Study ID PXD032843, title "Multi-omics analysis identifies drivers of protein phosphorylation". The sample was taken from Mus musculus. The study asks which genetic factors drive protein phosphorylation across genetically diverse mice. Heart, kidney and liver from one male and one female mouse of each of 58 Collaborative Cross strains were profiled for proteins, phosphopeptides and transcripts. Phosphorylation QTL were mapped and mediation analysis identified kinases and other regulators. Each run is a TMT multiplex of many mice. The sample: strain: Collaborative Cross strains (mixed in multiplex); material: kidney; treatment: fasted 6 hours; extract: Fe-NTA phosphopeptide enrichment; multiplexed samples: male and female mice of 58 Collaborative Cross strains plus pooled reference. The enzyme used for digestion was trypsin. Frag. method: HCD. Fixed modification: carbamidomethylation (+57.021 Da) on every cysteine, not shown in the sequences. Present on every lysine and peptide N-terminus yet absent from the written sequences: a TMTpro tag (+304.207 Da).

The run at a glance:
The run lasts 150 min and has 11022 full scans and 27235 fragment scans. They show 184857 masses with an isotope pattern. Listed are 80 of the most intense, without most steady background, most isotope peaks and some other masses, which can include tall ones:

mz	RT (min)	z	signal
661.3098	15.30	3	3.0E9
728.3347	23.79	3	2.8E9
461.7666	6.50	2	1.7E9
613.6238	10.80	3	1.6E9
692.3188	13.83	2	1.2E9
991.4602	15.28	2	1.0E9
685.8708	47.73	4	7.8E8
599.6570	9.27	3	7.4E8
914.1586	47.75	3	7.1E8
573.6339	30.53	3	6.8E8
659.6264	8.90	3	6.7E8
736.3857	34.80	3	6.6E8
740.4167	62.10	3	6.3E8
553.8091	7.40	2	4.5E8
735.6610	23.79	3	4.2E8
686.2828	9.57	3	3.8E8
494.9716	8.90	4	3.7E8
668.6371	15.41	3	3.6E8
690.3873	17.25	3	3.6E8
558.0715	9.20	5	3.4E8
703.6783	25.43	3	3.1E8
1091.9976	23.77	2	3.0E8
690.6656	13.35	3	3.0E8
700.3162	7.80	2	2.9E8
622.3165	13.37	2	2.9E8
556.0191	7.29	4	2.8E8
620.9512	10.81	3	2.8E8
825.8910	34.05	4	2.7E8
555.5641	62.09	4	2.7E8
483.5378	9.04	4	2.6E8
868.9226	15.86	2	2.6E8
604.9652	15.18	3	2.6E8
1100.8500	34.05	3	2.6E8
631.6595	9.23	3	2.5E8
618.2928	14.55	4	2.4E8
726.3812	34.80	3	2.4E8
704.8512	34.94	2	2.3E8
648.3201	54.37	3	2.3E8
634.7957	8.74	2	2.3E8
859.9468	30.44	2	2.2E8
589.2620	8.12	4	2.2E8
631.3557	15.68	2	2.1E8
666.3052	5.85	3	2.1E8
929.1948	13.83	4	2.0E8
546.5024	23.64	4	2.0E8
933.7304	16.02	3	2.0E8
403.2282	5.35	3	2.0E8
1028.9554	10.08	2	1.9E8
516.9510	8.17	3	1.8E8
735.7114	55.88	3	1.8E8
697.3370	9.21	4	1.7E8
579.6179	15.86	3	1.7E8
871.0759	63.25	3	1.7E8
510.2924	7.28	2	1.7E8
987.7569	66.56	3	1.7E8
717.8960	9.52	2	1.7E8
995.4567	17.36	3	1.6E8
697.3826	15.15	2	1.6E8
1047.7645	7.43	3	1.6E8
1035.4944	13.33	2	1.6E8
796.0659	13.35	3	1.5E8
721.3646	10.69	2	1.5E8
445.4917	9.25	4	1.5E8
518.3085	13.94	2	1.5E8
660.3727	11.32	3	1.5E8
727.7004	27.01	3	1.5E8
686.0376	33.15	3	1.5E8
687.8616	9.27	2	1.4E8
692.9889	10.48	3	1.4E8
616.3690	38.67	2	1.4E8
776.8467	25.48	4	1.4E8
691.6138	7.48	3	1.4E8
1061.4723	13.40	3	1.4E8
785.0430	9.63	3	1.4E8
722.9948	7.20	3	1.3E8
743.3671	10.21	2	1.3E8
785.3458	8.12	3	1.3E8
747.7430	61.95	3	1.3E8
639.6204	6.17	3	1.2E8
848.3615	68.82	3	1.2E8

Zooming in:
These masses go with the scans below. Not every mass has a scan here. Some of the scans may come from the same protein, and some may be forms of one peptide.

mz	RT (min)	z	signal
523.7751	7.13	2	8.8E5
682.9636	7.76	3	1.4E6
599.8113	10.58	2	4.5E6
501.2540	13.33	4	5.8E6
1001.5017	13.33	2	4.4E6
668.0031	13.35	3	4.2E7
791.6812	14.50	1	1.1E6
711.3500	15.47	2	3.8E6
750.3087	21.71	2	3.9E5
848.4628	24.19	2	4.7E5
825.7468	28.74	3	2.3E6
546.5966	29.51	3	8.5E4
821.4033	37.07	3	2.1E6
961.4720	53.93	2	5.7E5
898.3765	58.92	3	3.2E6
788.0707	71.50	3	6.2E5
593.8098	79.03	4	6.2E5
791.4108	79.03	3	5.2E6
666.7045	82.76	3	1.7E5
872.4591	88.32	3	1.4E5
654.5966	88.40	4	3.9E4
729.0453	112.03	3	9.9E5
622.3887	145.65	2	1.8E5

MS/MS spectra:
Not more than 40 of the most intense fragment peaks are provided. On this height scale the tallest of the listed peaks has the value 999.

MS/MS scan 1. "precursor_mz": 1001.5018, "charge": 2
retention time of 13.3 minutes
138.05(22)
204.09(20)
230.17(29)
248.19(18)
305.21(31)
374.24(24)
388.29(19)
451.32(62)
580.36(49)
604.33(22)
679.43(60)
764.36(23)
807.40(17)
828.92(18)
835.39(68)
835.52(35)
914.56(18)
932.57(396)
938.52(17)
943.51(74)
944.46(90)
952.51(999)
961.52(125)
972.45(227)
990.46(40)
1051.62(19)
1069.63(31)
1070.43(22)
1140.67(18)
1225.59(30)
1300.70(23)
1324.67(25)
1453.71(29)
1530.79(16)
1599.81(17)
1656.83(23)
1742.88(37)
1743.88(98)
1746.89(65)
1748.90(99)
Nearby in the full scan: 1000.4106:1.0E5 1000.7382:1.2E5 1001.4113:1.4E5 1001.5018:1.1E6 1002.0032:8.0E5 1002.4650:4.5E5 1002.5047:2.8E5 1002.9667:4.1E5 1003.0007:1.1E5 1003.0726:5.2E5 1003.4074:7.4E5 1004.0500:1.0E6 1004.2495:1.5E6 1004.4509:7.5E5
Assignment: S[Phospho]TECAHPGVVEK
P(correct): 98%
Protein: Sodium- and chloride-dependent transporter XTRP3B (Slc6a20b, O88575)
Marked peaks: y1 = 451.32; y2 = 580.36; y3 = 679.43; y5 = 835.52; y6 = 932.57; y7 = 1069.63; y8 = 1140.67; y9 = 1300.70; y11 = 1530.79; b6 = 1070.43; y6-H2O = 914.56; y7-H2O = 1051.62; b3-H3PO4 = 604.33; b4-H3PO4 = 764.36; b5-H3PO4 = 835.39; b6-H3PO4 = 972.45; b9-H3PO4 = 1225.59; b10-H3PO4 = 1324.67; b11-H3PO4 = 1453.71; prec-H3PO4^2+ = 952.51; tag ion = 305.21

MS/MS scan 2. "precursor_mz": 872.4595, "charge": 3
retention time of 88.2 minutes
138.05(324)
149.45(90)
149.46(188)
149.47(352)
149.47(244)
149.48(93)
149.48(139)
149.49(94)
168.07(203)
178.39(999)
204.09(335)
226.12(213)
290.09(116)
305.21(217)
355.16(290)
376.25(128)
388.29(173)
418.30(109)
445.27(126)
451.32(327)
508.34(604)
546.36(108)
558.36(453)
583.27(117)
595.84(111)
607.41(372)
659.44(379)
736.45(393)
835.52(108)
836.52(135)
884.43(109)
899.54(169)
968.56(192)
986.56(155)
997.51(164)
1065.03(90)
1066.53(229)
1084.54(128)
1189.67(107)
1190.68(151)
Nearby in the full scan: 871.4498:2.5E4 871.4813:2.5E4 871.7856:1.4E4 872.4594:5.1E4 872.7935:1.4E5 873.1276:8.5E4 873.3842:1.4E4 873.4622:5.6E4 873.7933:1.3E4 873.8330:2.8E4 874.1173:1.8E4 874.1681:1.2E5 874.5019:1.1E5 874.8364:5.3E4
Assignment: AS[Phospho]LPMLSPTGSPQEVEVGK
P(correct): 99%
Protein: C-type lectin domain family 2 member D (Clec2d, Q91V08)
Marked peaks: y1 = 451.32; y2 = 508.34; y3 = 607.41; y4 = 736.45; y5 = 835.52; y8 = 1189.67; b1 = 376.25; b5 = 884.43; b6 = 997.51; b7 = 1084.54; b2-H3PO4 = 445.27; b3-H3PO4 = 558.36; b6-H3PO4 = 899.54; b7-H3PO4 = 986.56; b7-H2O = 1066.53; PQE internal = 355.16; PQEVE internal = 583.27; tag ion = 305.21; y8 M+1 = 1190.68

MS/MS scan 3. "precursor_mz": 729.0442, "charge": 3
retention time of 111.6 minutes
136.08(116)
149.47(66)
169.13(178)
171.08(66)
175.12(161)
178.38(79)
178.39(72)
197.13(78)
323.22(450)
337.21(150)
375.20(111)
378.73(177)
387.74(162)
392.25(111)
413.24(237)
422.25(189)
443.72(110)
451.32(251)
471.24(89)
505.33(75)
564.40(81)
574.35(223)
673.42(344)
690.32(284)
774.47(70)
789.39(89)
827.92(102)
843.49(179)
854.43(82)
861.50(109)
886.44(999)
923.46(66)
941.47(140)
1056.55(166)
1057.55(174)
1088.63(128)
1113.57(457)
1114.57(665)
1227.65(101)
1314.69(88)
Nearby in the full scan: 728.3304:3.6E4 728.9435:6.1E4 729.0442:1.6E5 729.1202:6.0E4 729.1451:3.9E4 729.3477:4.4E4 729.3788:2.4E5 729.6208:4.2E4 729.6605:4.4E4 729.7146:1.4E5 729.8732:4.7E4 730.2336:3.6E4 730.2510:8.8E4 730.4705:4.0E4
Assignment: SLS[Phospho]VTSLGGLPVWEAER
P(correct): 98%
Protein: Glycogen [starch] synthase, liver (Gys2, Q8VCB3)
Marked peaks: y1 = 175.12; y3 = 375.20; y5 = 690.32; y6 = 789.39; y7 = 886.44; y7^2+ = 443.72; y9 = 1056.55; y10 = 1113.57; b1 = 392.25; b2 = 505.33; b3-H3PO4 = 574.35; b4-H3PO4 = 673.42; b5-H3PO4 = 774.47; b5-H2O = 854.43; b6-H3PO4 = 861.50; b6-H2O = 941.47; b9-H3PO4 = 1088.63; PV-CO internal = 169.13; PV internal = 197.13; y9 M+1 = 1057.55

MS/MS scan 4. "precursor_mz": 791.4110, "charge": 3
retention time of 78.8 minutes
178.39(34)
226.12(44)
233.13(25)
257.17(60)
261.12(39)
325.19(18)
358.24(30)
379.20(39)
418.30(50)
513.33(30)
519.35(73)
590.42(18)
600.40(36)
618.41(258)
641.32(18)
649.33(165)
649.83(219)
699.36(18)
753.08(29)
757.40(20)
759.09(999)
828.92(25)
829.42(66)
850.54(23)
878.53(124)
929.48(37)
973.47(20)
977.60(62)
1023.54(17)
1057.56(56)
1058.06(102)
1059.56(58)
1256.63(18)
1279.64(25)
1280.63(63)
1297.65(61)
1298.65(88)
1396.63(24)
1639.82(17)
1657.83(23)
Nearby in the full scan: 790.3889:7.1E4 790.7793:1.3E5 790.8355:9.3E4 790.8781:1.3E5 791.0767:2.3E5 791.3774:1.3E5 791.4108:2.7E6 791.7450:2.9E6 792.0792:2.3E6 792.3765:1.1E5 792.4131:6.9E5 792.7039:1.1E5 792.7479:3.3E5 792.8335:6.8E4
Assignment: LTVPYVPQVTDEDRLS[Phospho]R
P(correct): 99%
Protein: Protein EFR3 homolog A (Efr3a, Q8BG67)
Marked peaks: b1 = 418.30; b2 = 519.35; b3 = 618.41; b5 = 878.53; b6 = 977.60; y4-H3PO4 = 513.33; y4-H3PO4^2+ = 257.17; y6-H3PO4 = 757.40; y6-H3PO4^2+ = 379.20; y8-H3PO4 = 973.47; y11-H3PO4 = 1297.65; y11-H3PO4^2+ = 649.33; y14-H3PO4^2+ = 828.92; b3-H2O = 600.40; a3 = 590.42; a5 = 850.54; VPQ internal = 325.19; y11-H3PO4^2+ M+1 = 649.83; y11-H3PO4 M+1 = 1298.65

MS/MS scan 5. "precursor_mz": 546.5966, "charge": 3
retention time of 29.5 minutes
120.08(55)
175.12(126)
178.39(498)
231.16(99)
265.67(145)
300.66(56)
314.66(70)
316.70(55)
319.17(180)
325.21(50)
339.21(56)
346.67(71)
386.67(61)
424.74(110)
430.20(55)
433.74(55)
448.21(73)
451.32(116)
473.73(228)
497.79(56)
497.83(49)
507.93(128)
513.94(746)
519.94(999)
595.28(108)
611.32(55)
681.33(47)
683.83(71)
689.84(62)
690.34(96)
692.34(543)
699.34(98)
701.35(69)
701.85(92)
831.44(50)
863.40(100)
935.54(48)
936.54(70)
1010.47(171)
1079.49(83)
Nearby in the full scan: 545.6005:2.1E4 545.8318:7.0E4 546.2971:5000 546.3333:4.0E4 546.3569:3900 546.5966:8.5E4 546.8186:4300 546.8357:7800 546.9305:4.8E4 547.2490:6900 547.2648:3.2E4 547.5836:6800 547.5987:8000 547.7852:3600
Assignment: RS[Phospho]FGNPFEGSR
P(correct): 99%
Protein: Calcium/calmodulin-dependent protein kinase kinase 2 (Camkk2, Q8C078)
Marked peaks: y1 = 175.12; y3 = 319.17; y4 = 448.21; y5 = 595.28; y6 = 692.34; y6^2+ = 346.67; y8 = 863.40; y9 = 1010.47; b1^2+ = 231.16; b2^2+ = 314.66; b5^2+ = 473.73; y4-H2O = 430.20; y10-H3PO4 = 1079.49; b2-H3PO4^2+ = 265.67; b3-H3PO4^2+ = 339.21; b5-H3PO4^2+ = 424.74; b8-H3PO4^2+ = 611.32; prec-H3PO4^3+ = 513.94; imm(F) = 120.08

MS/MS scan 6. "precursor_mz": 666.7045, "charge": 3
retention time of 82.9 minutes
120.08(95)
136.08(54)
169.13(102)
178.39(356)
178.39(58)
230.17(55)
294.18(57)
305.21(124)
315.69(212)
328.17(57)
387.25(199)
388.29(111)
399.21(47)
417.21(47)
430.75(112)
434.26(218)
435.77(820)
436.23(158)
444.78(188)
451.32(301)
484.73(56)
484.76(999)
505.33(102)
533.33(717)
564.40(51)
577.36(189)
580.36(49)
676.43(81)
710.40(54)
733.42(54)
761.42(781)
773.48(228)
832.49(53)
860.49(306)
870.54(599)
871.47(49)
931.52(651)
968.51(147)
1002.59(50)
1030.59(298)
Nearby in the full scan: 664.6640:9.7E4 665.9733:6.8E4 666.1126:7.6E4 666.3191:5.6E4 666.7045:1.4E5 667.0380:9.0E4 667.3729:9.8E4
Assignment: EVPMVAVPPVGS[Phospho]K
P(correct): 99%
Protein: Ribosome-binding protein 1 (Rrbp1, Q99PL5)
Marked peaks: y1 = 451.32; y5 = 871.47; y5^2+ = 436.23; y6 = 968.51; y6^2+ = 484.76; b1 = 434.26; b2 = 533.33; b4 = 761.42; b5 = 860.49; b6 = 931.52; b7 = 1030.59; y3-H3PO4 = 577.36; y4-H3PO4 = 676.43; y5-H3PO4 = 773.48; y5-H3PO4^2+ = 387.25; y6-H3PO4 = 870.54; y6-H3PO4^2+ = 435.77; a2 = 505.33; a4 = 733.42; a5 = 832.49; a7 = 1002.59; VPP internal = 294.18; VPM internal = 328.17; PMVA internal = 399.21; tag ion = 305.21

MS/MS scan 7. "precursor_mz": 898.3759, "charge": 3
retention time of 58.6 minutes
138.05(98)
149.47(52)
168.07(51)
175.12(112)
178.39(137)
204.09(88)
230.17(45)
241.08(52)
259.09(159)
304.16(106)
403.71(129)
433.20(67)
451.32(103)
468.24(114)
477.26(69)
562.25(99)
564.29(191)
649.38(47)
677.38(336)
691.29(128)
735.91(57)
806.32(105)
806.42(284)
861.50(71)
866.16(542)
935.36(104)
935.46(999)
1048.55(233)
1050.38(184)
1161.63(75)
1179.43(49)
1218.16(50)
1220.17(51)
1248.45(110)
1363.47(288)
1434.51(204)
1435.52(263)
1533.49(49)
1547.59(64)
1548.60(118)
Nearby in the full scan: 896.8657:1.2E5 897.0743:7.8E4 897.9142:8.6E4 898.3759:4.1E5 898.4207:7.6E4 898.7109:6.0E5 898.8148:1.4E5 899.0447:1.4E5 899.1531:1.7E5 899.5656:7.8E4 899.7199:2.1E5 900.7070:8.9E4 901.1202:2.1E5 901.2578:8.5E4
Assignment: GDSIEEILADS[Phospho]EDEDEEEER
P(correct): 99%
Protein: RRP12-like protein (Rrp12, Q6P5B0)
Marked peaks: y1 = 175.12; y2 = 304.16; y3 = 433.20; y4 = 562.25; y5 = 691.29; y6 = 806.32; y7 = 935.36; y8 = 1050.38; y9 = 1179.43; b2 = 477.26; b3 = 564.29; b4 = 677.38; b5 = 806.42; b6 = 935.46; b7 = 1048.55; b8 = 1161.63; y10-H3PO4 = 1248.45; y11-H3PO4 = 1363.47; y12-H3PO4 = 1434.51; y13-H3PO4 = 1547.59; a4 = 649.38; EE-H2O internal = 241.08; EE internal = 259.09; y12-H3PO4 M+1 = 1435.52; y13-H3PO4 M+1 = 1548.60

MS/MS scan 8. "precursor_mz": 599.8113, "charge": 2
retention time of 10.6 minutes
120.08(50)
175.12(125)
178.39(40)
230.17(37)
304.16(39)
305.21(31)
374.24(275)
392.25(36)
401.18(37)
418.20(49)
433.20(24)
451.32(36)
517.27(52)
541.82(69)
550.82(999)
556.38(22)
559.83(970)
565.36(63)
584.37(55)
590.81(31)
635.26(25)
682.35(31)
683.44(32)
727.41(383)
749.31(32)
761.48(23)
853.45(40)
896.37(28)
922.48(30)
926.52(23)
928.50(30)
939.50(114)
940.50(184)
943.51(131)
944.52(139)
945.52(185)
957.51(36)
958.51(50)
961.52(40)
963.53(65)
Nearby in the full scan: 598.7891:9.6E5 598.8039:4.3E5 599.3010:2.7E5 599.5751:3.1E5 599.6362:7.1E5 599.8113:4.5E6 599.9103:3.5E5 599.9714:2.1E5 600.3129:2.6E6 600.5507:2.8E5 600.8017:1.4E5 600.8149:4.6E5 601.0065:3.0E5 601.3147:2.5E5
Assignment: S[Phospho]PIVNER
P(correct): 95%
Protein: Serine/threonine-protein kinase PRP4 homolog (Prp4k, Q61136)
Marked peaks: y1 = 175.12; y2 = 304.16; y3 = 418.20; y4 = 517.27; y6 = 727.41; b3 = 682.35; y3-NH3 = 401.18; b3-H3PO4 = 584.37; b4-H3PO4 = 683.44; b6-H3PO4 = 926.52; prec-H3PO4^2+ = 550.82; prec-H2O^2+ = 590.81; tag ion = 305.21

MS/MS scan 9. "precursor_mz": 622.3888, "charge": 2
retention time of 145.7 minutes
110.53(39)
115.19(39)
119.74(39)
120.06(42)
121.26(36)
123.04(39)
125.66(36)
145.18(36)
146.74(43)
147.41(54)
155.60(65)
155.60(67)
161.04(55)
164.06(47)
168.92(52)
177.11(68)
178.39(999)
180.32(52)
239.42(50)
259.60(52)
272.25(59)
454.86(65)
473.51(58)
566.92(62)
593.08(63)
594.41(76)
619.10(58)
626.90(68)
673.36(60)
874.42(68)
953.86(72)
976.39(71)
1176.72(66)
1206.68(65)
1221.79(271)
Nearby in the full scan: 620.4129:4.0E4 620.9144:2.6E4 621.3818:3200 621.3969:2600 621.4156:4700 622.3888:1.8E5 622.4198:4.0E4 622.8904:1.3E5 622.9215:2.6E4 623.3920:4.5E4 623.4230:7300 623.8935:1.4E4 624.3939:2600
Assignment: unidentified

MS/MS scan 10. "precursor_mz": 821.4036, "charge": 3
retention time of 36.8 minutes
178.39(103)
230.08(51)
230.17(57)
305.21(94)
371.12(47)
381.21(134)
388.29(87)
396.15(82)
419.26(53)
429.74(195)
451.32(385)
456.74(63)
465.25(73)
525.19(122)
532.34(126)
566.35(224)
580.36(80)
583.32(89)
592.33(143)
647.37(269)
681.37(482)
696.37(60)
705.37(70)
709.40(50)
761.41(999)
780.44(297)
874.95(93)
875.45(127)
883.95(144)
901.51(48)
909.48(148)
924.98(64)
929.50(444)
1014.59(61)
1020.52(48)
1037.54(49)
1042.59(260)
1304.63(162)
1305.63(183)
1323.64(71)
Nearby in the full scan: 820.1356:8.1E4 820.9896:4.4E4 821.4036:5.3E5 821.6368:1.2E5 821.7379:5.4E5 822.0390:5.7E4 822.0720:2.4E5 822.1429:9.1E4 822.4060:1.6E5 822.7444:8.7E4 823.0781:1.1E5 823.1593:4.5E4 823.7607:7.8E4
Assignment: GGIDNPAITS[Phospho]DQEVDDK
P(correct): 65%
Alternatives: GGIDNPAIT[Phospho]SDQEVDDK (prob. 35%)
Localization is not certain.
Protein: Rho GTPase-activating protein 5 (Arhgap5, P97393)
Marked peaks (first sequence): y1 = 451.32; y2 = 566.35; y3 = 681.37; y4 = 780.44; y5 = 909.48; y6 = 1037.54; b2 = 419.26; b3 = 532.34; b4 = 647.37; b5 = 761.41; b7 = 929.50; b8 = 1042.59; y6-NH3 = 1020.52; a7 = 901.51; a8 = 1014.59; DN internal = 230.08; tag ion = 305.21

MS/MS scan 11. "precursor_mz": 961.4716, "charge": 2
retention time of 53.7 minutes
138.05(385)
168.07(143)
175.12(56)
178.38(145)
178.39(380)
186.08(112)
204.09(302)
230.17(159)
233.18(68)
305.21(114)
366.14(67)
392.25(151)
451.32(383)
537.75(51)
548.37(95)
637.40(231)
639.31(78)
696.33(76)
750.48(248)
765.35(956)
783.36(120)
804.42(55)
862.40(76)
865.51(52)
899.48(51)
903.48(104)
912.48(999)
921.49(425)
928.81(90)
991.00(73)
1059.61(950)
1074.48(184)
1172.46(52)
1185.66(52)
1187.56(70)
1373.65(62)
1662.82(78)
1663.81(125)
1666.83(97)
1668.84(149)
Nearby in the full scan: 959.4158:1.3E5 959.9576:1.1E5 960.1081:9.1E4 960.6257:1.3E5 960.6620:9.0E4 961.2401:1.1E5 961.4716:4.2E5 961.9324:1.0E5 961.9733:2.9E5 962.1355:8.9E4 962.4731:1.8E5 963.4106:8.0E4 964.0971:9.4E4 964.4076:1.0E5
Assignment: SSCGS[Phospho]PPDLWK
P(correct): 99%
Protein: Chromosome alignment-maintaining phosphoprotein 1 (Champ1, Q8K327)
Marked peaks: y1 = 451.32; y2 = 637.40; y3 = 750.48; y4 = 865.51; y6 = 1059.61; b1 = 392.25; b3 = 639.31; b4 = 696.33; b8 = 1172.46; y8-H3PO4 = 1185.66; b5-H3PO4 = 765.35; b6-H3PO4 = 862.40; b8-H3PO4 = 1074.48; b9-H3PO4 = 1187.56; b10-H3PO4 = 1373.65; prec-H3PO4^2+ = 912.48; tag ion = 305.21

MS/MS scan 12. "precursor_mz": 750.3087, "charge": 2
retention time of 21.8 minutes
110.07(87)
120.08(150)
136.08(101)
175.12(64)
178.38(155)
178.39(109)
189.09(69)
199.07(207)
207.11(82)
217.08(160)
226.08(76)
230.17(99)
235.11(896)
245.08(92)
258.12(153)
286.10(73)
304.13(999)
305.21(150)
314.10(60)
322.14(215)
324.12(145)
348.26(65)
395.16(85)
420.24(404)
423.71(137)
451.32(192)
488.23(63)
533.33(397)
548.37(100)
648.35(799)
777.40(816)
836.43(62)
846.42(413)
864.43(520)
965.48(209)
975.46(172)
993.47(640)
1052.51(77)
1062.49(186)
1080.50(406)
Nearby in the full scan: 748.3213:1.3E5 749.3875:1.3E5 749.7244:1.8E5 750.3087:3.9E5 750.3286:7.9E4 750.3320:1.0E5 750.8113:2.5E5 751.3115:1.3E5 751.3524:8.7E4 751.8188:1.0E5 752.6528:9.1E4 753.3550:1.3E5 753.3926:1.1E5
Assignment: DIDESESSS[Phospho]F
P(correct): 90%
Alternatives: DIDESESS[Phospho]SF (prob. 5%)
Localization is not certain.
Protein: Crooked neck-like protein 1 (Crnkl1, P63154)
Marked peaks (first sequence): b1 = 420.24; b2 = 533.33; b3 = 648.35; b4 = 777.40; b5 = 864.43; b6 = 993.47; b7 = 1080.50; y2-H3PO4 = 235.11; y3-H3PO4 = 322.14; b5-H2O = 846.42; b6-H2O = 975.46; b7-H2O = 1062.49; a5 = 836.43; a6 = 965.48; a7 = 1052.51; ES-CO internal = 189.09; ES-H2O internal = 199.07; ES internal = 217.08; DE internal = 245.08; imm(F) = 120.08; tag ion = 305.21

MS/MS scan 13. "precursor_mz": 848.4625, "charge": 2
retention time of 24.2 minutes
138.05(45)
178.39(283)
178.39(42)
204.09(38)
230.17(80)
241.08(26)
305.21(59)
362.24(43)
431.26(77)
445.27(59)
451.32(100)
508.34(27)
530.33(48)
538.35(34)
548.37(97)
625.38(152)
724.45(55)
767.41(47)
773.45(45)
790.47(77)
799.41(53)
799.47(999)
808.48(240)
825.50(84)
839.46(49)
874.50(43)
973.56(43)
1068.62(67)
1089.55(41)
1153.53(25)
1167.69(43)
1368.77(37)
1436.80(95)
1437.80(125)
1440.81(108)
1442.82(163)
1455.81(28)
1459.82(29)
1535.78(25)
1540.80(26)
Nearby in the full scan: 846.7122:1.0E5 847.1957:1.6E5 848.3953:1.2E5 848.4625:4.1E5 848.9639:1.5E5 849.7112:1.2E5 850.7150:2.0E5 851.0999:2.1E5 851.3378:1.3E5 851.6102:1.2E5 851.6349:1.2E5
Assignment: GS[Phospho]VGSVTVSSK
P(correct): 99%
Protein: Protein EFR3 homolog A (Efr3a, Q8BG67)
Marked peaks: y1 = 451.32; y2 = 538.35; y3 = 625.38; y4 = 724.45; y5 = 825.50; y8 = 1068.62; y9 = 1167.69; b1 = 362.24; y5-NH3 = 808.48; b2-H3PO4 = 431.26; b3-H3PO4 = 530.33; b6-H3PO4 = 773.45; b7-H3PO4 = 874.50; b8-H3PO4 = 973.56; prec-H3PO4^2+ = 799.47; prec-H2O^2+ = 839.46; tag ion = 305.21

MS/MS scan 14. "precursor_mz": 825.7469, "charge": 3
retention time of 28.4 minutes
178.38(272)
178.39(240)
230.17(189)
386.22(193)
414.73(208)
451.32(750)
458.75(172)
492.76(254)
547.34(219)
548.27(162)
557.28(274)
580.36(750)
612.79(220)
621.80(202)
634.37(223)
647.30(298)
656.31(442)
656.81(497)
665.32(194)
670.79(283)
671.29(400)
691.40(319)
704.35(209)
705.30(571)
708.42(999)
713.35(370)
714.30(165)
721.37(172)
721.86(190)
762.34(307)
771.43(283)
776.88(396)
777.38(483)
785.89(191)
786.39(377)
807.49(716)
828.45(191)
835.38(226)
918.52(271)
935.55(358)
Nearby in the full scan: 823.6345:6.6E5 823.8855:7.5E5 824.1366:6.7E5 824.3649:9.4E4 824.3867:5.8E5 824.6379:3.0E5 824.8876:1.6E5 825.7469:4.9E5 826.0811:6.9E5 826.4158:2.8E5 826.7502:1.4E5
Assignment: LESHGSS[Phospho]EESLQVQEK
P(correct): 65%
Alternatives: LESHGS[Phospho]SEESLQVQEK (prob. 35%)
Localization is not certain.
Protein: Versican core protein (Vcan, E9PYH0)
Marked peaks (first sequence): y1 = 451.32; y2 = 580.36; y3 = 708.42; y4 = 807.49; y5 = 935.55; b2 = 547.34; b3 = 634.37; b4 = 771.43; b4^2+ = 386.22; b5 = 828.45; b5^2+ = 414.73; b9^2+ = 670.79; b10^2+ = 714.30; y3-NH3 = 691.40; y5-NH3 = 918.52; b7-H3PO4^2+ = 492.76; b8-H3PO4^2+ = 557.28; b9-H3PO4^2+ = 621.80; b10-H3PO4^2+ = 665.32; b10-H2O^2+ = 705.30; b11-H3PO4^2+ = 721.86; b12-H3PO4^2+ = 785.89; b9^2+ M+1 = 671.29

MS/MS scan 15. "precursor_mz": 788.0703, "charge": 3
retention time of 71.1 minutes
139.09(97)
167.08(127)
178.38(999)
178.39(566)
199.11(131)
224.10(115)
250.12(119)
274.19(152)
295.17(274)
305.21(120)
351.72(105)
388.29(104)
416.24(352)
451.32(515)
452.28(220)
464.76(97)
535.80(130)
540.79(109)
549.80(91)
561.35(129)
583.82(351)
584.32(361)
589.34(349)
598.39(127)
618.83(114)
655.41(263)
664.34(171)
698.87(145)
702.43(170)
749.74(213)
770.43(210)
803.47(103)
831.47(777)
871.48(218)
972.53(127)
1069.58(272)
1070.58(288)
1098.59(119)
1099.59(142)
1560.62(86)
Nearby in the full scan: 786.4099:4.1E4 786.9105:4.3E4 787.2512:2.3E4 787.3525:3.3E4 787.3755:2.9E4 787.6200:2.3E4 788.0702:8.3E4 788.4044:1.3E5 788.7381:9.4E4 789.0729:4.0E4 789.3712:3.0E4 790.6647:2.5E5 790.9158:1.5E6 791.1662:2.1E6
Assignment: FHLEPTS[Phospho]PPTTDGFK
P(correct): 85%
Alternatives: FHLEPT[Phospho]SPPTTDGFK (prob. 15%)
Localization is not certain.
Protein: Glycogen [starch] synthase, liver (Gys2, Q8VCB3)
Marked peaks (first sequence): y1 = 451.32; y2 = 598.39; y3 = 655.41; y4 = 770.43; y5 = 871.48; y6 = 972.53; y7 = 1069.58; y8^2+ = 583.82; b1 = 452.28; b2 = 589.34; b2^2+ = 295.17; b3 = 702.43; b3^2+ = 351.72; b4 = 831.47; b4^2+ = 416.24; b5^2+ = 464.76; b7-H3PO4 = 1098.59; b7-H3PO4^2+ = 549.80; a2 = 561.35; a4 = 803.47; PT internal = 199.11; tag ion = 305.21; y8^2+ M+1 = 584.32; y7 M+1 = 1070.58; b7-H3PO4 M+1 = 1099.59

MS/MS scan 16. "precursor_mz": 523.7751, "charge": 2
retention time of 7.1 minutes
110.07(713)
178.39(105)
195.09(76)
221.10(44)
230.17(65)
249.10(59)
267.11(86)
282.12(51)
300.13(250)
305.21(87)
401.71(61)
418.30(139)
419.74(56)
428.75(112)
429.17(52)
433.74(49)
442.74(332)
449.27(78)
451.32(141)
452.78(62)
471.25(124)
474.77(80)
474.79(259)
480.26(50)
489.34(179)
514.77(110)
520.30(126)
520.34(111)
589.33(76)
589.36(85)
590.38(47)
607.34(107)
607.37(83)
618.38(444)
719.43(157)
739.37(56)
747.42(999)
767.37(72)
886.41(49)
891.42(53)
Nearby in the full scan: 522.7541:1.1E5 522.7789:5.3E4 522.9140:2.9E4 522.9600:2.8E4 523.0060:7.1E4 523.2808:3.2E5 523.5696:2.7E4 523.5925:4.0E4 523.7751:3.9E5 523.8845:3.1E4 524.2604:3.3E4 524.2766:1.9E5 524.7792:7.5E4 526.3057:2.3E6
Assignment: LAEEHGS
P(correct): 90%
Protein: ATP synthase F(1) complex catalytic subunit beta, mitochondrial (Atp5f1b, P56480)
Marked peaks: y3 = 300.13; y4 = 429.17; b1 = 418.30; b2 = 489.34; b3 = 618.38; b4 = 747.42; b5^2+ = 442.74; b6^2+ = 471.25; y3-H2O = 282.12; b5-H2O^2+ = 433.74; a3 = 590.38; a4 = 719.43; prec-H2O^2+ = 514.77; HG internal = 195.09; EH-H2O internal = 249.10; EH internal = 267.11; imm(H) = 110.07; tag ion = 305.21

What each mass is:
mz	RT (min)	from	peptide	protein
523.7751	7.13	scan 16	LAEEHGS	Atp5f1b
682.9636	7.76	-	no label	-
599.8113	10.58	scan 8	S[Phospho]PIVNER	Prp4k
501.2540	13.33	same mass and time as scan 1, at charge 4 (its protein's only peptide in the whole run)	S[Phospho]TECAHPGVVEK	Slc6a20b (rests on one peptide)
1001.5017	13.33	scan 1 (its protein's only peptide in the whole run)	S[Phospho]TECAHPGVVEK	Slc6a20b (rests on one peptide)
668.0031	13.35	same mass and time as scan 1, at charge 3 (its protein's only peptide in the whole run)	S[Phospho]TECAHPGVVEK	Slc6a20b (rests on one peptide)
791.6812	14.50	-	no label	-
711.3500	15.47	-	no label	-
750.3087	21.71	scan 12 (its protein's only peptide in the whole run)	DIDESESSS[Phospho]F (site uncertain)	Crnkl1 (rests on one peptide)
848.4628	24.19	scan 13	GS[Phospho]VGSVTVSSK	Efr3a
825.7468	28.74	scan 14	LESHGSS[Phospho]EESLQVQEK (site uncertain)	Vcan
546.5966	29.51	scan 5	RS[Phospho]FGNPFEGSR	Camkk2
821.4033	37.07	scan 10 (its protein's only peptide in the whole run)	GGIDNPAITS[Phospho]DQEVDDK (site uncertain)	Arhgap5 (rests on one peptide)
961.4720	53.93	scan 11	SSCGS[Phospho]PPDLWK	Champ1
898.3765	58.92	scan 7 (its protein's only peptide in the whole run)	GDSIEEILADS[Phospho]EDEDEEEER	Rrp12 (rests on one peptide)
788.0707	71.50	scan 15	FHLEPTS[Phospho]PPTTDGFK (site uncertain)	Gys2
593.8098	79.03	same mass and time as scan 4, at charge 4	LTVPYVPQVTDEDRLS[Phospho]R	Efr3a
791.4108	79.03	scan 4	LTVPYVPQVTDEDRLS[Phospho]R	Efr3a
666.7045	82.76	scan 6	EVPMVAVPPVGS[Phospho]K	Rrbp1
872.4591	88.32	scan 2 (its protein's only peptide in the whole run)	AS[Phospho]LPMLSPTGSPQEVEVGK	Clec2d (rests on one peptide)
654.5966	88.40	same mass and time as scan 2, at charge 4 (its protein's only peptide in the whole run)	AS[Phospho]LPMLSPTGSPQEVEVGK	Clec2d (rests on one peptide)
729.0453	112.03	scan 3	SLS[Phospho]VTSLGGLPVWEAER	Gys2
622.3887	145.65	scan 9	no label	-

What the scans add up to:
- Scans 3 and 15: 2 peptides of Glycogen [starch] synthase, liver (Gys2, Q8VCB3). These scans cover residues 6-22 and 621-635 of its 704 residues.
- Scans 4 and 13: 2 peptides of Protein EFR3 homolog A (Efr3a, Q8BG67). These scans cover residues 359-369 and 677-693 of its 819 residues.